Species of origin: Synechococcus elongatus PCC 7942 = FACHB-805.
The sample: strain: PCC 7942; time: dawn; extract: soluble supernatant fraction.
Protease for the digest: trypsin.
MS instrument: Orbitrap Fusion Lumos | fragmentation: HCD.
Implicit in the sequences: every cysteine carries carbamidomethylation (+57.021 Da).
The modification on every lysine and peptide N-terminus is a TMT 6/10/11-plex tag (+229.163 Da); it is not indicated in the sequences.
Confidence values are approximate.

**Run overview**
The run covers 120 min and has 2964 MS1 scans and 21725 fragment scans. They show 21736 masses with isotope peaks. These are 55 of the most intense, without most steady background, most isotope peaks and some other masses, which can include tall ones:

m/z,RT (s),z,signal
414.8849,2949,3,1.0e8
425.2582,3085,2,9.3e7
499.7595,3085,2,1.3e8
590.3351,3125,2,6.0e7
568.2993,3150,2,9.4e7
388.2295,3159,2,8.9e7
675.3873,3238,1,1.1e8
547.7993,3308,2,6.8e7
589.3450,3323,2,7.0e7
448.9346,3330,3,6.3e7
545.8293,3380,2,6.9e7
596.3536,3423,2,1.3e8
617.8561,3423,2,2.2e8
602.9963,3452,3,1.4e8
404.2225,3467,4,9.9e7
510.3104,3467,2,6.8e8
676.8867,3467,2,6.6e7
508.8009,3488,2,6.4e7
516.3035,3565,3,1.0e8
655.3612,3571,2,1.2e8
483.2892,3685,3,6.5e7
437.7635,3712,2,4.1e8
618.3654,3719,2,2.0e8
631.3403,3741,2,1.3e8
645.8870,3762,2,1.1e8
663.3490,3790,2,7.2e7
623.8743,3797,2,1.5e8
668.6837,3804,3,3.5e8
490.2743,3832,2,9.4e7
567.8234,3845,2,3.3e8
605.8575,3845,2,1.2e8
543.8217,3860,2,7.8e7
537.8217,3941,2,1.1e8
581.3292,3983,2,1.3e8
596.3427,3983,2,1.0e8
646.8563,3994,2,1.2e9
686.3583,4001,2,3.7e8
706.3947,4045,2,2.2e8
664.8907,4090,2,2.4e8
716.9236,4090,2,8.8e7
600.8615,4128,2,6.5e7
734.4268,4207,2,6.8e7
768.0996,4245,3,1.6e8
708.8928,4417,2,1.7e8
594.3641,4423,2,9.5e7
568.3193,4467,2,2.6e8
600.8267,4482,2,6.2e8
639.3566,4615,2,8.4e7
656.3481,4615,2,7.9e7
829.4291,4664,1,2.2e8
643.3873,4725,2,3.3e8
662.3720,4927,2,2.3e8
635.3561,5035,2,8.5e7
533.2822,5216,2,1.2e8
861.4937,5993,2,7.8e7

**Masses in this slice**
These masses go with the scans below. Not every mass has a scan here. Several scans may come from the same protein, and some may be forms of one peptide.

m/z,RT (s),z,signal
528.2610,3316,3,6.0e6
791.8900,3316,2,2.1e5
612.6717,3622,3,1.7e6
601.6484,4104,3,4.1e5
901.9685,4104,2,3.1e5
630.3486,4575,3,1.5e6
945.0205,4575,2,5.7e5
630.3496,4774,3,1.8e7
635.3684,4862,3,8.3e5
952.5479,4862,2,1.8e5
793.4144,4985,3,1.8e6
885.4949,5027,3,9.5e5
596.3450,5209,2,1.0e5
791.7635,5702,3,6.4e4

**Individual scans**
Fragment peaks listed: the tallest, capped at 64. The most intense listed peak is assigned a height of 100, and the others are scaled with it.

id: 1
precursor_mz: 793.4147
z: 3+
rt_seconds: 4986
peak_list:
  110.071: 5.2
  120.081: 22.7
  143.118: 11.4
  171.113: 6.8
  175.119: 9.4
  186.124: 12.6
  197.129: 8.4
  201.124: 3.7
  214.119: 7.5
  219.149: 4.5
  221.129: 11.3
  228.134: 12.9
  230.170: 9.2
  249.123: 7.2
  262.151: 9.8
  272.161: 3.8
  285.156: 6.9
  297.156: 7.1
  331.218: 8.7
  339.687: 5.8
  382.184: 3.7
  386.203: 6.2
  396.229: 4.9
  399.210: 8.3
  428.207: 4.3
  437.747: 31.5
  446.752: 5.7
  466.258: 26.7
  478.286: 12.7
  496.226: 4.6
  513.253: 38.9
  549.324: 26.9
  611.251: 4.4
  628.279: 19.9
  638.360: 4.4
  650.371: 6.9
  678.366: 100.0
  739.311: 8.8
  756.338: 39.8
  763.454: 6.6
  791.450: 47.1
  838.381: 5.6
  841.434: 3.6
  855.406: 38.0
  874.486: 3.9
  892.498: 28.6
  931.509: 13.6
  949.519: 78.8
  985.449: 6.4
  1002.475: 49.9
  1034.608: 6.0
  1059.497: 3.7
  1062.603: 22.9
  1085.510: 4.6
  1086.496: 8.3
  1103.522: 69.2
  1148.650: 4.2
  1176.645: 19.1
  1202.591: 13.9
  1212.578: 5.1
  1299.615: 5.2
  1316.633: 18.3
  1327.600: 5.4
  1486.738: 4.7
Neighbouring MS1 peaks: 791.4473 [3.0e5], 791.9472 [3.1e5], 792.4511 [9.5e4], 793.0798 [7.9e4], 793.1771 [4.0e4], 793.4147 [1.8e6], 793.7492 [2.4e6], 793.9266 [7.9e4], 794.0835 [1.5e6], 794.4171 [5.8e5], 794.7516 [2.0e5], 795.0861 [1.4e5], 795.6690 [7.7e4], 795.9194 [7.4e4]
Peptide call: TFAELTGLNVTFVQDNHSR
Reliability: very high
Protein: dTDP-4-dehydrorhamnose 3,5-epimerase (Synpcc7942_2098, Q31LE1)
Ion assignments: 110.07 is immonium H, 120.08 is immonium F, 143.12 is int(GL-CO), 171.11 is int(GL), 175.12 is y1, 186.12 is int(NV-CO), 201.12 is int(VT), 214.12 is int(NV), 221.13 is int(TF-CO), 228.13 is int(LN), 230.17 is whole tag, 249.12 is int(TF), 262.15 is y2, 272.16 is int(LTG), 285.16 is int(GLN), 331.22 is b1, 382.18 is y3-NH3, 386.20 is int(TGLN), 399.21 is y3, 428.21 is y7²⁺, 478.29 is b2, 496.23 is y4-NH3, 513.25 is y4, 549.32 is b3, 611.25 is y5-NH3, 628.28 is y5, 650.37 is a4, 678.37 is b4, 739.31 is y6-NH3, 756.34 is y6, 763.45 is a5, 791.45 is b5, 838.38 is y7-NH3, 855.41 is y7, 874.49 is b6-H2O, 892.50 is b6, 931.51 is b7-H2O, 949.52 is b7, 985.45 is y8-NH3, 1002.48 is y8, 1034.61 is a8, 1062.60 is b8, 1085.51 is y9-H2O, 1086.50 is y9-NH3, 1103.52 is y9, 1148.65 is a9, 1176.65 is b9, 1202.59 is y10, 1299.62 is y11-NH3, 1316.63 is y11, 1486.74 is y13

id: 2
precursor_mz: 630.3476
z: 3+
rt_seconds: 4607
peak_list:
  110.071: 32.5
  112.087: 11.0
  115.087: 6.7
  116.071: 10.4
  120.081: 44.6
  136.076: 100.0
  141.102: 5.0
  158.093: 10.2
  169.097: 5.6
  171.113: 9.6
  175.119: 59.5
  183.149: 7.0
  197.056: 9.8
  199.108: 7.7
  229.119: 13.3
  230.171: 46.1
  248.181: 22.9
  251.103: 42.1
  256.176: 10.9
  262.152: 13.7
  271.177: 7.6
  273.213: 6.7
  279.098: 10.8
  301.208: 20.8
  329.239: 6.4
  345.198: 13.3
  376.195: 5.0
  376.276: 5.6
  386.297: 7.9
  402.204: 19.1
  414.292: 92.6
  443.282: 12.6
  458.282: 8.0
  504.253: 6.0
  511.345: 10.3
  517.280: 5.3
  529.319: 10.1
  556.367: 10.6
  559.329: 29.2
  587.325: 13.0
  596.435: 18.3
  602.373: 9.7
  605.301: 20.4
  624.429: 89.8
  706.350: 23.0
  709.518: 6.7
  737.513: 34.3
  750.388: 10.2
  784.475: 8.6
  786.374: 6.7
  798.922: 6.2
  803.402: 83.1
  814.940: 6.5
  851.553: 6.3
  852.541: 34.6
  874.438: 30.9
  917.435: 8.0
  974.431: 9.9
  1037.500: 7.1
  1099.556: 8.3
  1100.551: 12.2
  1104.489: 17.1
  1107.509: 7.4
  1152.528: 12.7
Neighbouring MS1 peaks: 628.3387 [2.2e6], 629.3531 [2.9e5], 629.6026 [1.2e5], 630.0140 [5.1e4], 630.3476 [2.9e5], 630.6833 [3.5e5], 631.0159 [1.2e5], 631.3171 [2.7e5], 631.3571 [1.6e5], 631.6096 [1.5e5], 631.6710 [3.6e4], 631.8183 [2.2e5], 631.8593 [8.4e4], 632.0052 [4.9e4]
Peptide call: ALPLLN[+0.9840]YAPTTQNSR
Reliability: very high
Protein: Phycobilisome rod-core linker polypeptide (Synpcc7942_2030, Q31LK9)
Ion assignments: 112.09 is immonium R-NH3, 136.08 is immonium Y, 141.10 is int(AP-CO), 158.09 is y1-NH3, 169.10 is int(AP), 171.11 is int(PT-CO), 175.12 is y1, 199.11 is int(PT), 229.12 is int(LN[+0.9840]), 230.17 is whole tag, 251.10 is int(N[+0.9840]Y-CO), 262.15 is y2, 273.21 is a1, 279.10 is int(N[+0.9840]Y), 301.21 is b1, 376.20 is y3, 386.30 is a2, 402.20 is y7²⁺, 414.29 is b2, 504.25 is y4, 511.35 is b3, 596.44 is a4, 605.30 is y5, 624.43 is b4, 706.35 is y6, 709.52 is a5, 737.51 is b5, 786.37 is y7-NH3, 803.40 is y7, 852.54 is b6, 874.44 is y8, 1037.50 is y9, 1152.53 is y10

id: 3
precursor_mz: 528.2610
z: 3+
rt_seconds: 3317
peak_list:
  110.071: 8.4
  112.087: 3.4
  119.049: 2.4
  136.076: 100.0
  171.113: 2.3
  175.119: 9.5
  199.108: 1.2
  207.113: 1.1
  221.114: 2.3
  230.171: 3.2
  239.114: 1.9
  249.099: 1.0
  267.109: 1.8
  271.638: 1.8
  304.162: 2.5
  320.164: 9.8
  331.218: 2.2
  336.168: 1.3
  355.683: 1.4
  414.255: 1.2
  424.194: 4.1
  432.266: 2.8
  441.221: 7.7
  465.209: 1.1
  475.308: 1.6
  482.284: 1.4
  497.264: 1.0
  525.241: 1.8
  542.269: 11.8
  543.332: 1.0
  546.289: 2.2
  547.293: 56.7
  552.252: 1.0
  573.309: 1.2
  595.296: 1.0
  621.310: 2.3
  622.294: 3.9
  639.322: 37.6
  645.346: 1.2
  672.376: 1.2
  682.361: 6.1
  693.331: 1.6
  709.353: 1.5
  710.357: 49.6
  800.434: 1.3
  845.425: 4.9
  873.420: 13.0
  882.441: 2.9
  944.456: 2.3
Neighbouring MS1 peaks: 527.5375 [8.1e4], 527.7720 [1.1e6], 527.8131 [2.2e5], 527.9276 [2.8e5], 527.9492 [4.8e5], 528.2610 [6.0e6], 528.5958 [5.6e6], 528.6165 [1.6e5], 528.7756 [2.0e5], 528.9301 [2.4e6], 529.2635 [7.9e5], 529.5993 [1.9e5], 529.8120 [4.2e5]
Peptide call: TTDYYAPTHER
Reliability: very high
Protein: dTDP-4-dehydrorhamnose 3,5-epimerase (Synpcc7942_2098, Q31LE1)
Ion assignments: 110.07 is immonium H, 112.09 is immonium R-NH3, 136.08 is immonium Y, 171.11 is int(PT-CO), 175.12 is y1, 199.11 is int(PT), 221.11 is y3²⁺, 230.17 is whole tag, 239.11 is int(TH), 249.10 is int(HE-H2O), 267.11 is int(HE), 271.64 is y4²⁺, 304.16 is y2, 320.16 is y5²⁺, 331.22 is b1, 336.17 is int(PTH), 355.68 is y6²⁺, 414.26 is b2-H2O, 424.19 is y3-NH3, 432.27 is b2, 441.22 is y3, 465.21 is int(PTHE), 525.24 is y4-NH3, 542.27 is y4, 547.29 is b3, 621.31 is y5-H2O, 622.29 is y5-NH3, 639.32 is y5, 682.36 is a4, 693.33 is y6-NH3, 710.36 is b4, 845.43 is a5, 873.42 is b5, 944.46 is b6
Probable second peptide in the scan: ELAEQHYAVHR [z=3] - 482.28 is y4, 543.33 is b3, 645.35 is y5, 672.38 is b4, 800.43 is b5

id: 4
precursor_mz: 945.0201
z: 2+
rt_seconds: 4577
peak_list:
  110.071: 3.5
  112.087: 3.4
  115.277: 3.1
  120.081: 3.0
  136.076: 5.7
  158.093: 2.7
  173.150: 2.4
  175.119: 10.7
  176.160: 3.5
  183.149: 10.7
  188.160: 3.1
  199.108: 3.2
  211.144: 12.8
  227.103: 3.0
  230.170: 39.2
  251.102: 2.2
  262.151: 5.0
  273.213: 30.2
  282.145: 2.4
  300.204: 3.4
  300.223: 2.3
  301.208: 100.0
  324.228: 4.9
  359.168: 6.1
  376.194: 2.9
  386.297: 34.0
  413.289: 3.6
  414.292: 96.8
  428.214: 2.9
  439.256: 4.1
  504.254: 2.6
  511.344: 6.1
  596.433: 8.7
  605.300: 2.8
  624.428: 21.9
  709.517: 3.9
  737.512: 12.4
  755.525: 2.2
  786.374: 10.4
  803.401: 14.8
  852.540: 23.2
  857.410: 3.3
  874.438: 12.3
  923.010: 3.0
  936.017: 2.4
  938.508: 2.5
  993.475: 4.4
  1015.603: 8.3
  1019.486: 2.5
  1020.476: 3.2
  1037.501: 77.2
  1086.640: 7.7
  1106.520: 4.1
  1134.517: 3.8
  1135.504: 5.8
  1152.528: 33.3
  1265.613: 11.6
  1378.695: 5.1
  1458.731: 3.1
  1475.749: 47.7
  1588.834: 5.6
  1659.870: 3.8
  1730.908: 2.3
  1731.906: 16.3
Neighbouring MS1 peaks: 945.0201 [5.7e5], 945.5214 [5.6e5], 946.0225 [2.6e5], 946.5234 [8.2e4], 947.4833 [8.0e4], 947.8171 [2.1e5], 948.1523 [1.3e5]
Same neutral mass as scan 2, at another charge and at about the same time. Recurring here: that scan's y2, y3, y4, y5, y7, y8, y9 and y10.
Peptide call: ALPLLN[+0.9840]YAPTTQNSR
Reliability: very high
Protein: Phycobilisome rod-core linker polypeptide (Synpcc7942_2030, Q31LK9)
Ion assignments: 112.09 is immonium R-NH3, 136.08 is immonium Y, 158.09 is y1-NH3, 175.12 is y1, 183.15 is int(LP-CO), 199.11 is int(PT), 211.14 is int(LP), 230.17 is whole tag, 262.15 is y2, 273.21 is a1, 301.21 is b1, 324.23 is int(LPL), 359.17 is y3-NH3, 376.19 is y3, 386.30 is a2, 414.29 is b2, 428.21 is int(PTTQ), 439.26 is int(PLLN[+0.9840]), 504.25 is y4, 511.34 is b3, 596.43 is a4, 605.30 is y5, 624.43 is b4, 709.52 is a5, 737.51 is b5, 786.37 is y7-NH3, 803.40 is y7, 852.54 is b6, 857.41 is y8-NH3, 874.44 is y8, 936.02 is prec-H2O²⁺, 1015.60 is b7, 1019.49 is y9-H2O, 1020.48 is y9-NH3, 1037.50 is y9, 1086.64 is b8, 1134.52 is y10-H2O, 1135.50 is y10-NH3, 1152.53 is y10, 1265.61 is y11, 1378.70 is y12, 1458.73 is y13-NH3, 1475.75 is y13, 1588.83 is y14

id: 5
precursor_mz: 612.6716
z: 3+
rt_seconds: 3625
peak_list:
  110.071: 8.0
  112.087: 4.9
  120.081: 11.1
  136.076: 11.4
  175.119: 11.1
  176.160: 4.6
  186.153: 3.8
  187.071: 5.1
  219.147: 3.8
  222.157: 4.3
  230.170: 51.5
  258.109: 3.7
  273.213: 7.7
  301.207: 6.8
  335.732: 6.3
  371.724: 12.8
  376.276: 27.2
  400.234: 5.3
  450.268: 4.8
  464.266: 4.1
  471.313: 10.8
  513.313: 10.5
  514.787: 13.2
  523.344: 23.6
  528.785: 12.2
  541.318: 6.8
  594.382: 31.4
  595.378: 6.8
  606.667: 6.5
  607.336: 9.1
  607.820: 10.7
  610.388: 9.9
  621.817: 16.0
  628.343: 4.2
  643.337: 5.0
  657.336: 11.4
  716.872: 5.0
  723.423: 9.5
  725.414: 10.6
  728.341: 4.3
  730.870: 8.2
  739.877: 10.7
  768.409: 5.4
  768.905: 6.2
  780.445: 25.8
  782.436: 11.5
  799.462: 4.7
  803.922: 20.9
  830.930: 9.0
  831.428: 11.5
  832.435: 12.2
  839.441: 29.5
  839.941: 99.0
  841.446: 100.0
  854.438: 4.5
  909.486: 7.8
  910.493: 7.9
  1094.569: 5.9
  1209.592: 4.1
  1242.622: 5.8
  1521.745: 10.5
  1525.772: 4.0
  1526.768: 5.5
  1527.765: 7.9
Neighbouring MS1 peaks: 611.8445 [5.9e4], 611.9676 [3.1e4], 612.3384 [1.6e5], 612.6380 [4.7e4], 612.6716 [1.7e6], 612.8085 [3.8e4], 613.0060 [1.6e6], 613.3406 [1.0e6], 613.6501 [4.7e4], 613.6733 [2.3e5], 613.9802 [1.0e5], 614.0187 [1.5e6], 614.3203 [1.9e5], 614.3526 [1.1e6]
Peptide call: AGLRDGQEGEAFK
Reliability: very high
Protein: Acyl-[acyl-carrier-protein]--UDP-N-acetylglucosamine O-acyltransferase (Synpcc7942_0931, Q31PQ8)
Ion assignments: 112.09 is immonium R-NH3, 120.08 is immonium F, 230.17 is whole tag, 258.11 is int(GEA), 273.21 is a1, 301.21 is b1, 371.72 is b5²⁺, 376.28 is y1, 400.23 is b6²⁺, 464.27 is b7²⁺, 471.31 is b3, 523.34 is y2, 528.79 is b8²⁺, 594.38 is y3, 595.38 is y3 isotope, 606.67 is prec-H2O³⁺, 610.39 is b4-NH3, 621.82 is b10²⁺, 657.34 is b11²⁺, 723.42 is y4, 725.41 is b5-NH3, 730.87 is b12²⁺, 768.41 is y12²⁺, 768.91 is y12²⁺ isotope, 780.45 is y5, 782.44 is b6-NH3, 799.46 is b6, 909.49 is y6, 910.49 is b7-NH3, 1094.57 is y8, 1209.59 is y9, 1242.62 is b10

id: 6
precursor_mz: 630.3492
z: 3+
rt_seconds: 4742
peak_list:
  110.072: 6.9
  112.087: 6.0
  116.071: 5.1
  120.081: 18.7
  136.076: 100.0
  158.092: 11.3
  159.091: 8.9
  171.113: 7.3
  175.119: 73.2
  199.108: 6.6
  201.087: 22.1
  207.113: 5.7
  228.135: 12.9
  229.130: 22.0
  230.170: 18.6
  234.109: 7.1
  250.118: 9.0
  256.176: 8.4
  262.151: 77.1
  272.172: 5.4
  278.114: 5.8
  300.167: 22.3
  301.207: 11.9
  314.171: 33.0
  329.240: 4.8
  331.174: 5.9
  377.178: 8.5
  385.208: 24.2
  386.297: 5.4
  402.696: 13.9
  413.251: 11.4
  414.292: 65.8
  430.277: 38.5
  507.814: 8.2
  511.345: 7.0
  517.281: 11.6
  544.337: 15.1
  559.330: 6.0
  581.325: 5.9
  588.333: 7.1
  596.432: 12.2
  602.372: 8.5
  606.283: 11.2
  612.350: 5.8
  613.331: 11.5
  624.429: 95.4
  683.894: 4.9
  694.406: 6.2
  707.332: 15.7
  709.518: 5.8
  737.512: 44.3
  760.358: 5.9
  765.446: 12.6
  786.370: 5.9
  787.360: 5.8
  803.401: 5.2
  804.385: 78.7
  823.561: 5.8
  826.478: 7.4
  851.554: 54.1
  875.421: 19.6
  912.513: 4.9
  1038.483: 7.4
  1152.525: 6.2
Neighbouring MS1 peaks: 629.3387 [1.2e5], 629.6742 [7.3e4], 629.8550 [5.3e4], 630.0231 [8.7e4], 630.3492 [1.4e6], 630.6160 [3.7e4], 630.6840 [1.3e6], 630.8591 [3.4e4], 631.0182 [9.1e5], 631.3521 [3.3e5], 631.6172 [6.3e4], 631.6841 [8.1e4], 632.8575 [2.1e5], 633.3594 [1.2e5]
Same neutral mass as scan 4, at another charge, but 3 min later. A modification may sit on another residue here, which would move the fragments between the two sites. The peaks in common include that scan's b1, b2, b3, b4, b5, y1, y2 and y10.
Peptide call: ALPLLNYAPTTQN[+0.9840]SR
Reliability: very high
Protein: Phycobilisome rod-core linker polypeptide (Synpcc7942_2030, Q31LK9)
Ion assignments: 112.09 is immonium R-NH3, 136.08 is immonium Y, 158.09 is y1-NH3, 171.11 is int(PT-CO), 175.12 is y1, 199.11 is int(PT), 228.14 is int(LN), 230.17 is whole tag, 250.12 is int(NY-CO), 262.15 is y2, 278.11 is int(NY), 301.21 is b1, 377.18 is y3, 386.30 is a2, 402.70 is y7²⁺, 414.29 is b2, 511.35 is b3, 596.43 is a4, 606.28 is y5, 624.43 is b4, 707.33 is y6, 709.52 is a5, 737.51 is b5, 786.37 is y7-H2O, 787.36 is y7-NH3, 804.39 is y7, 823.56 is a6, 851.55 is b6, 875.42 is y8, 1038.48 is y9, 1152.53 is y10

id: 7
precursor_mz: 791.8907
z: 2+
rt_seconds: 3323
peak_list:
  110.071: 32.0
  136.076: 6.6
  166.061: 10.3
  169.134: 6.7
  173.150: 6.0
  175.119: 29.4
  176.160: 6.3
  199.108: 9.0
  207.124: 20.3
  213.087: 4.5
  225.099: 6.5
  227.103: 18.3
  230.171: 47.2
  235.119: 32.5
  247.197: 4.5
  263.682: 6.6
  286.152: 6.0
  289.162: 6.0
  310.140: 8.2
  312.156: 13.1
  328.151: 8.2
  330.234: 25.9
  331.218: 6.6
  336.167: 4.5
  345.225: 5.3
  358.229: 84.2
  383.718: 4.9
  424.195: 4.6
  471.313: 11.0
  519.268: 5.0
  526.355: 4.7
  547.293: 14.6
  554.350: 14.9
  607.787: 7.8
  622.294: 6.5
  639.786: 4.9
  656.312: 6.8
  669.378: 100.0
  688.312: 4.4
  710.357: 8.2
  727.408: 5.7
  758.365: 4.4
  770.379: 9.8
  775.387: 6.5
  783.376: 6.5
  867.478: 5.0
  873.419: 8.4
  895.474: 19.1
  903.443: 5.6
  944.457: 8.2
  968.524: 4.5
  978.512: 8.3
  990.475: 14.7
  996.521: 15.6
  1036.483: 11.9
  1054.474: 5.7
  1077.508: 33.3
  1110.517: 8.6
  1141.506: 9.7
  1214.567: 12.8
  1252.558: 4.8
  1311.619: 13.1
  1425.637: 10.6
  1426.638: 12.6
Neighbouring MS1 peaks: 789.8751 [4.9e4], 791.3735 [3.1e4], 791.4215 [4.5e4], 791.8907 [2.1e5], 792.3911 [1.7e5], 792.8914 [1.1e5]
The same neutral mass as scan 3, in a different charge state and at about the same time. The peaks in common include scan 3's b1, b3, b4, b5, b6 and y1.
Peptide call: TTDYYAPTHER
Reliability: very high
Protein: dTDP-4-dehydrorhamnose 3,5-epimerase (Synpcc7942_2098, Q31LE1)
Ion assignments: 110.07 is immonium H, 136.08 is immonium Y, 175.12 is y1, 230.17 is whole tag, 286.15 is y2-H2O, 331.22 is b1, 424.20 is y3-NH3, 547.29 is b3, 622.29 is y5-NH3, 710.36 is b4, 783.38 is prec-NH3²⁺, 873.42 is b5, 944.46 is b6, 1036.48 is y8, 1252.56 is y10
Probable second peptide in the scan: QPVDPETPHSSQQQFM[+15.9949]NR [z=3] - 289.16 is y2, 554.35 is b3, 669.38 is b4, 895.47 is b6, 996.52 is b7, 1054.47 is y8, 1141.51 is y9

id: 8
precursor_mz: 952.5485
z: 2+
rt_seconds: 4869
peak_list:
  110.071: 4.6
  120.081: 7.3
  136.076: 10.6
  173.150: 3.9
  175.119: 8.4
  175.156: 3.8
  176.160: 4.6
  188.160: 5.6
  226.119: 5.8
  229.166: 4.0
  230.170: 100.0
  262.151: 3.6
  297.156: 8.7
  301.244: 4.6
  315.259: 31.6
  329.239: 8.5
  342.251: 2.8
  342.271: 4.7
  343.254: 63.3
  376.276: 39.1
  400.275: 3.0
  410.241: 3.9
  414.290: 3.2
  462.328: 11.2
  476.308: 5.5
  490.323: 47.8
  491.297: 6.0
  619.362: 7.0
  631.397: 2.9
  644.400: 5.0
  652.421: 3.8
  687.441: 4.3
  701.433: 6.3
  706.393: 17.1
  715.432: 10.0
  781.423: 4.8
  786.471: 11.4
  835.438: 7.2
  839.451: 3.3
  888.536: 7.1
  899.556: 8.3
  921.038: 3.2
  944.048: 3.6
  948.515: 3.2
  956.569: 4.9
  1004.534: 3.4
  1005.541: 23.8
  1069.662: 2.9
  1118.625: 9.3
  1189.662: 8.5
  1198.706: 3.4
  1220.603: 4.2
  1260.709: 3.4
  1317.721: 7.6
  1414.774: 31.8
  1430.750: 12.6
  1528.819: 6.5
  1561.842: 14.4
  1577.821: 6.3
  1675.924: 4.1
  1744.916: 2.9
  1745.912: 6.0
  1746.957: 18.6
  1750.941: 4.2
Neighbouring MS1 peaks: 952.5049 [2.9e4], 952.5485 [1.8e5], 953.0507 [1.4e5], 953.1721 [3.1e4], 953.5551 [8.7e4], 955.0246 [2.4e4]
Peptide call: IFPGAAIGLESQDK
Reliability: very high
Protein: Acyl-[acyl-carrier-protein]--UDP-N-acetylglucosamine O-acyltransferase (Synpcc7942_0931, Q31PQ8)
Ion assignments: 120.08 is immonium F, 226.12 is int(PGA), 230.17 is whole tag, 297.16 is int(PGAA), 315.26 is a1, 343.25 is b1, 376.28 is y1, 410.24 is int(PGAAI), 462.33 is a2, 490.32 is b2, 491.30 is y2, 619.36 is y3, 644.40 is b4, 687.44 is a5, 706.39 is y4, 715.43 is b5, 781.42 is y13²⁺, 786.47 is b6, 835.44 is y5, 899.56 is b7, 948.52 is y6, 956.57 is b8, 1005.54 is y7, 1069.66 is b9, 1118.63 is y8, 1189.66 is y9, 1198.71 is b10, 1260.71 is y10, 1317.72 is y11, 1414.77 is y12, 1528.82 is b13, 1561.84 is y13
Probable second peptide in the scan: VFPLSESTDATLLQR [z=2] - 175.12 is y1, 476.31 is b2, 701.43 is y6, 1004.53 is y9, 1220.60 is y11, 1430.75 is y13, 1577.82 is y14

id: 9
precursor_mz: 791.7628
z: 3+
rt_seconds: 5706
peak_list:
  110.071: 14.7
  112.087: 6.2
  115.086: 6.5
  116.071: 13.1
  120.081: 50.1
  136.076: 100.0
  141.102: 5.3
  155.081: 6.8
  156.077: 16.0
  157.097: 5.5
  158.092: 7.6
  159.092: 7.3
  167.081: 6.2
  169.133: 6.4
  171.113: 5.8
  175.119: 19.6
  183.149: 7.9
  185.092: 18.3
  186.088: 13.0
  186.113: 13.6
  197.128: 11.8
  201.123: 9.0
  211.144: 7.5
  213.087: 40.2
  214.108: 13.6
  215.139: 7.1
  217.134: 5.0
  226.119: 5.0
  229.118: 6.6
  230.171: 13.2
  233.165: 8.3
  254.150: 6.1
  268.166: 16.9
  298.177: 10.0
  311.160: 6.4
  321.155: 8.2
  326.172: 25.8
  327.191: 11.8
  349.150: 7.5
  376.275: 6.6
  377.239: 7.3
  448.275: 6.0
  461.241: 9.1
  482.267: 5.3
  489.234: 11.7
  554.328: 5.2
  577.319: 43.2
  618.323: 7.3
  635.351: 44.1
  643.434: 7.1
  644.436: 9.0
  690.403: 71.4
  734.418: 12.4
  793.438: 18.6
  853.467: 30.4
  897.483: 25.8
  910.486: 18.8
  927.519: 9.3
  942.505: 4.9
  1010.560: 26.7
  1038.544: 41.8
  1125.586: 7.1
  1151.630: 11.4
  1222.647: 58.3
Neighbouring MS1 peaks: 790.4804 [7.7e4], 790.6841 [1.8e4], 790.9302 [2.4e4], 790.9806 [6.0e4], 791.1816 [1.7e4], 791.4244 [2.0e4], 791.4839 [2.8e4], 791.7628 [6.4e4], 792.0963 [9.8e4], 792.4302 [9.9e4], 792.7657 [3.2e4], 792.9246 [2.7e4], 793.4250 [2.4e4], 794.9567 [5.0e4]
Peptide call: FAELYGQLPDIYVPSIYR
Reliability: very high
Protein: Protein kinase domain-containing protein (Synpcc7942_1778, Q31MB1)
Ion assignments: 112.09 is immonium R-NH3, 120.08 is immonium F, 136.08 is immonium Y, 157.10 is int(PS-CO), 158.09 is y1-NH3, 167.08 is int(PS-H2O), 169.13 is int(VP-CO), 175.12 is y1, 183.15 is int(LP-CO), 185.09 is int(PS), 186.09 is int(GQ), 197.13 is int(VP), 201.12 is int(SI), 211.14 is int(LP), 213.09 is int(PD), 229.12 is int(DI), 230.17 is whole tag, 298.18 is int(PSI), 321.16 is y2-NH3, 326.17 is int(LPD), 349.15 is int(YGQ), 377.24 is b1, 448.28 is b2, 461.24 is int(PSIY), 489.23 is int(PDIY), 577.32 is b3, 618.32 is y5-NH3, 635.35 is y5, 690.40 is b4, 734.42 is y6, 853.47 is b5, 897.48 is y7, 910.49 is b6, 1010.56 is y8, 1038.54 is b7, 1125.59 is y9, 1151.63 is b8, 1222.65 is y10

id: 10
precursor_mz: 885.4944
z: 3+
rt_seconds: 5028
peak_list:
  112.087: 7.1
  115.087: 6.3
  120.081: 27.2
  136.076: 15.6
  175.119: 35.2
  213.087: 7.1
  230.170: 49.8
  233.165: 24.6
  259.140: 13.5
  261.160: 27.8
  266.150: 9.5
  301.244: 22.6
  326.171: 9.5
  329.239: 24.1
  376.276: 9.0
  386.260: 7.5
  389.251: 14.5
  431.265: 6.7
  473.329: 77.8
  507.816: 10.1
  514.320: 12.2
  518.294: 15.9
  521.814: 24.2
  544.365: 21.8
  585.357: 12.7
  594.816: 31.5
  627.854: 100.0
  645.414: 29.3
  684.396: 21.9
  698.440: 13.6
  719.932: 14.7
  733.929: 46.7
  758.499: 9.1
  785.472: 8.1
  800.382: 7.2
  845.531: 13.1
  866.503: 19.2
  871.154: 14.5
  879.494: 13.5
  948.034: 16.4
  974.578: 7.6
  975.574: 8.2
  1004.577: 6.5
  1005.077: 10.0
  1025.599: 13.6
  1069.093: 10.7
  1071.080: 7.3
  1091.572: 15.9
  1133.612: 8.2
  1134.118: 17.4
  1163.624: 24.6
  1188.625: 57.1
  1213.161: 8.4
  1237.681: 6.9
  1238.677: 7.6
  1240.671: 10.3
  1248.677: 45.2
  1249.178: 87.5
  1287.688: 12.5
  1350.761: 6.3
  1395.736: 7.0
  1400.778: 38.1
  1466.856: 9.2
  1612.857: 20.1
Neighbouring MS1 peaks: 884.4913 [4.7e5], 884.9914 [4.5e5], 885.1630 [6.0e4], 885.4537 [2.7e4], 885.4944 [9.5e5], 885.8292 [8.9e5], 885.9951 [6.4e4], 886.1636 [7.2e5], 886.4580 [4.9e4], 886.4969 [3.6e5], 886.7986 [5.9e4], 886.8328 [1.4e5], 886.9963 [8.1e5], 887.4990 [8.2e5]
Peptide call: VGQALSTRPDLVPPAYLEELTR
Reliability: very high
Protein: Protein kinase domain-containing protein (Synpcc7942_1778, Q31MB1)
Ion assignments: 112.09 is immonium R-NH3, 136.08 is immonium Y, 175.12 is y1, 213.09 is int(PD), 230.17 is whole tag, 259.14 is y2-NH3, 266.15 is int(PPA), 301.24 is a1, 326.17 is int(PDL), 329.24 is b1, 386.26 is b2, 389.25 is y3, 514.32 is b3, 518.29 is y4, 521.81 is b8²⁺, 585.36 is b4, 594.82 is y10²⁺, 627.85 is b10²⁺, 684.40 is b11²⁺, 698.44 is b5, 733.93 is b12²⁺, 785.47 is b6, 866.50 is b15²⁺, 879.49 is prec-H2O³⁺, 948.03 is b16²⁺, 1004.58 is b17²⁺, 1005.08 is b17²⁺ isotope, 1025.60 is b8-NH3, 1069.09 is b18²⁺, 1071.08 is y19²⁺, 1091.57 is y9, 1133.61 is b19²⁺, 1134.12 is b19²⁺ isotope, 1163.62 is y21²⁺, 1188.63 is y10, 1237.68 is b10-NH3, 1238.68 is b10-NH3 isotope, 1287.69 is y11, 1350.76 is b11-NH3, 1400.78 is y12, 1466.86 is b12, 1612.86 is y14

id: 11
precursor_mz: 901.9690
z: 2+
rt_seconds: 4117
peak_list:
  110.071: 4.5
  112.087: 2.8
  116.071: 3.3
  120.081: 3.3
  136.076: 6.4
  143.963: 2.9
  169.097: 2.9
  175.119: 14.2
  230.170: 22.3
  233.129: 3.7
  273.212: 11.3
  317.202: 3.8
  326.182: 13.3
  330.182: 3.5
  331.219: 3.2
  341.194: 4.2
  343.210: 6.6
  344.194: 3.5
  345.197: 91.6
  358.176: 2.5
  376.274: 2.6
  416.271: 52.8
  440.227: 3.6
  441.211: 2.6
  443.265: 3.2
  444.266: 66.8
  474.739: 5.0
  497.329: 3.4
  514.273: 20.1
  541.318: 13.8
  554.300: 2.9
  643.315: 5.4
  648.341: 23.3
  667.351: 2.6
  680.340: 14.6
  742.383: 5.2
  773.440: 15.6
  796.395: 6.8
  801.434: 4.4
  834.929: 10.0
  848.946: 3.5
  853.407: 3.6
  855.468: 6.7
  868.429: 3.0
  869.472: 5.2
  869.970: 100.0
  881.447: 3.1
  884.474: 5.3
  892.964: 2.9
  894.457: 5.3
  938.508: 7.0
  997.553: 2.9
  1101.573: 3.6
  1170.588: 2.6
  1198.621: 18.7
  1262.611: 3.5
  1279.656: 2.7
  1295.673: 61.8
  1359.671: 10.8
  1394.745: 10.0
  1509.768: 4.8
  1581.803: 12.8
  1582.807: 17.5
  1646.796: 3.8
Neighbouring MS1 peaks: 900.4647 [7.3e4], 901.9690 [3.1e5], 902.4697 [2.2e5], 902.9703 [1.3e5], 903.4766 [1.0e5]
Peptide call: DVPPYM[+15.9949]LVEGNPAR
Reliability: very high
Protein: Acyl-[acyl-carrier-protein]--UDP-N-acetylglucosamine O-acyltransferase (Synpcc7942_0931, Q31PQ8)
Ion assignments: 112.09 is immonium R-NH3, 136.08 is immonium Y, 169.10 is int(PA), 175.12 is y1, 230.17 is whole tag, 317.20 is a1, 326.18 is y3-NH3, 343.21 is y3, 345.20 is b1, 358.18 is int(PPY), 416.27 is a2, 440.23 is y4-NH3, 444.27 is b2, 514.27 is y5, 541.32 is b3, 643.32 is y6, 648.34 is y12-CH4SO²⁺, 680.34 is y12²⁺, 742.38 is y7, 773.44 is a5, 801.43 is b5, 855.47 is y8, 869.97 is prec-CH4SO²⁺, 884.47 is b6-CH4SO, 892.96 is prec-H2O²⁺, 938.51 is y9-CH4SO, 997.55 is b7-CH4SO, 1101.57 is y10-CH4SO, 1198.62 is y11-CH4SO, 1262.61 is y11, 1295.67 is y12-CH4SO, 1359.67 is y12, 1394.75 is y13-CH4SO

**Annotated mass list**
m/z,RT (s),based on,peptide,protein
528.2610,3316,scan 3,TTDYYAPTHER,"dTDP-4-dehydrorhamnose 3,5-epimerase (Q31LE1)"
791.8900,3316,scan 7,TTDYYAPTHER,"dTDP-4-dehydrorhamnose 3,5-epimerase (Q31LE1)"
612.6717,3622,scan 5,AGLRDGQEGEAFK,Acyl-[acyl-carrier-protein]--UDP-N-acetylglucosamine O-acyltransferase (Q31PQ8)
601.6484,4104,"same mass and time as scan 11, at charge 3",DVPPYM[+15.9949]LVEGNPAR,Acyl-[acyl-carrier-protein]--UDP-N-acetylglucosamine O-acyltransferase (Q31PQ8)
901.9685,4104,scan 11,DVPPYM[+15.9949]LVEGNPAR,Acyl-[acyl-carrier-protein]--UDP-N-acetylglucosamine O-acyltransferase (Q31PQ8)
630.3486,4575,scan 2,ALPLLN[+0.9840]YAPTTQNSR,Phycobilisome rod-core linker polypeptide (Q31LK9)
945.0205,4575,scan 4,ALPLLN[+0.9840]YAPTTQNSR,Phycobilisome rod-core linker polypeptide (Q31LK9)
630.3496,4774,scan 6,ALPLLNYAPTTQN[+0.9840]SR,Phycobilisome rod-core linker polypeptide (Q31LK9)
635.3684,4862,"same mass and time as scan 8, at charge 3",IFPGAAIGLESQDK,Acyl-[acyl-carrier-protein]--UDP-N-acetylglucosamine O-acyltransferase (Q31PQ8)
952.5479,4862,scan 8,IFPGAAIGLESQDK,Acyl-[acyl-carrier-protein]--UDP-N-acetylglucosamine O-acyltransferase (Q31PQ8)
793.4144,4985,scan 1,TFAELTGLNVTFVQDNHSR,"dTDP-4-dehydrorhamnose 3,5-epimerase (Q31LE1)"
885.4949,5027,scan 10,VGQALSTRPDLVPPAYLEELTR,Protein kinase domain-containing protein (Q31MB1)
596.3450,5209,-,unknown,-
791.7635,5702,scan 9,FAELYGQLPDIYVPSIYR,Protein kinase domain-containing protein (Q31MB1)

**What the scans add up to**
- Scans 1, 3 and 7: 2 peptides of dTDP-4-dehydrorhamnose 3,5-epimerase (Synpcc7942_2098, Q31LE1). These scans cover residues 34-52 and 133-143 of its 183 residues.
- Scans 5, 8 and 11: 3 peptides of Acyl-[acyl-carrier-protein]--UDP-N-acetylglucosamine O-acyltransferase (Synpcc7942_0931, Q31PQ8). These scans cover residues 59-72, 176-189 and 201-213 of its 268 residues.
- Scans 9 and 10: 2 peptides of Protein kinase domain-containing protein (Synpcc7942_1778, Q31MB1). These scans cover residues 87-108 and 229-246 of its 619 residues.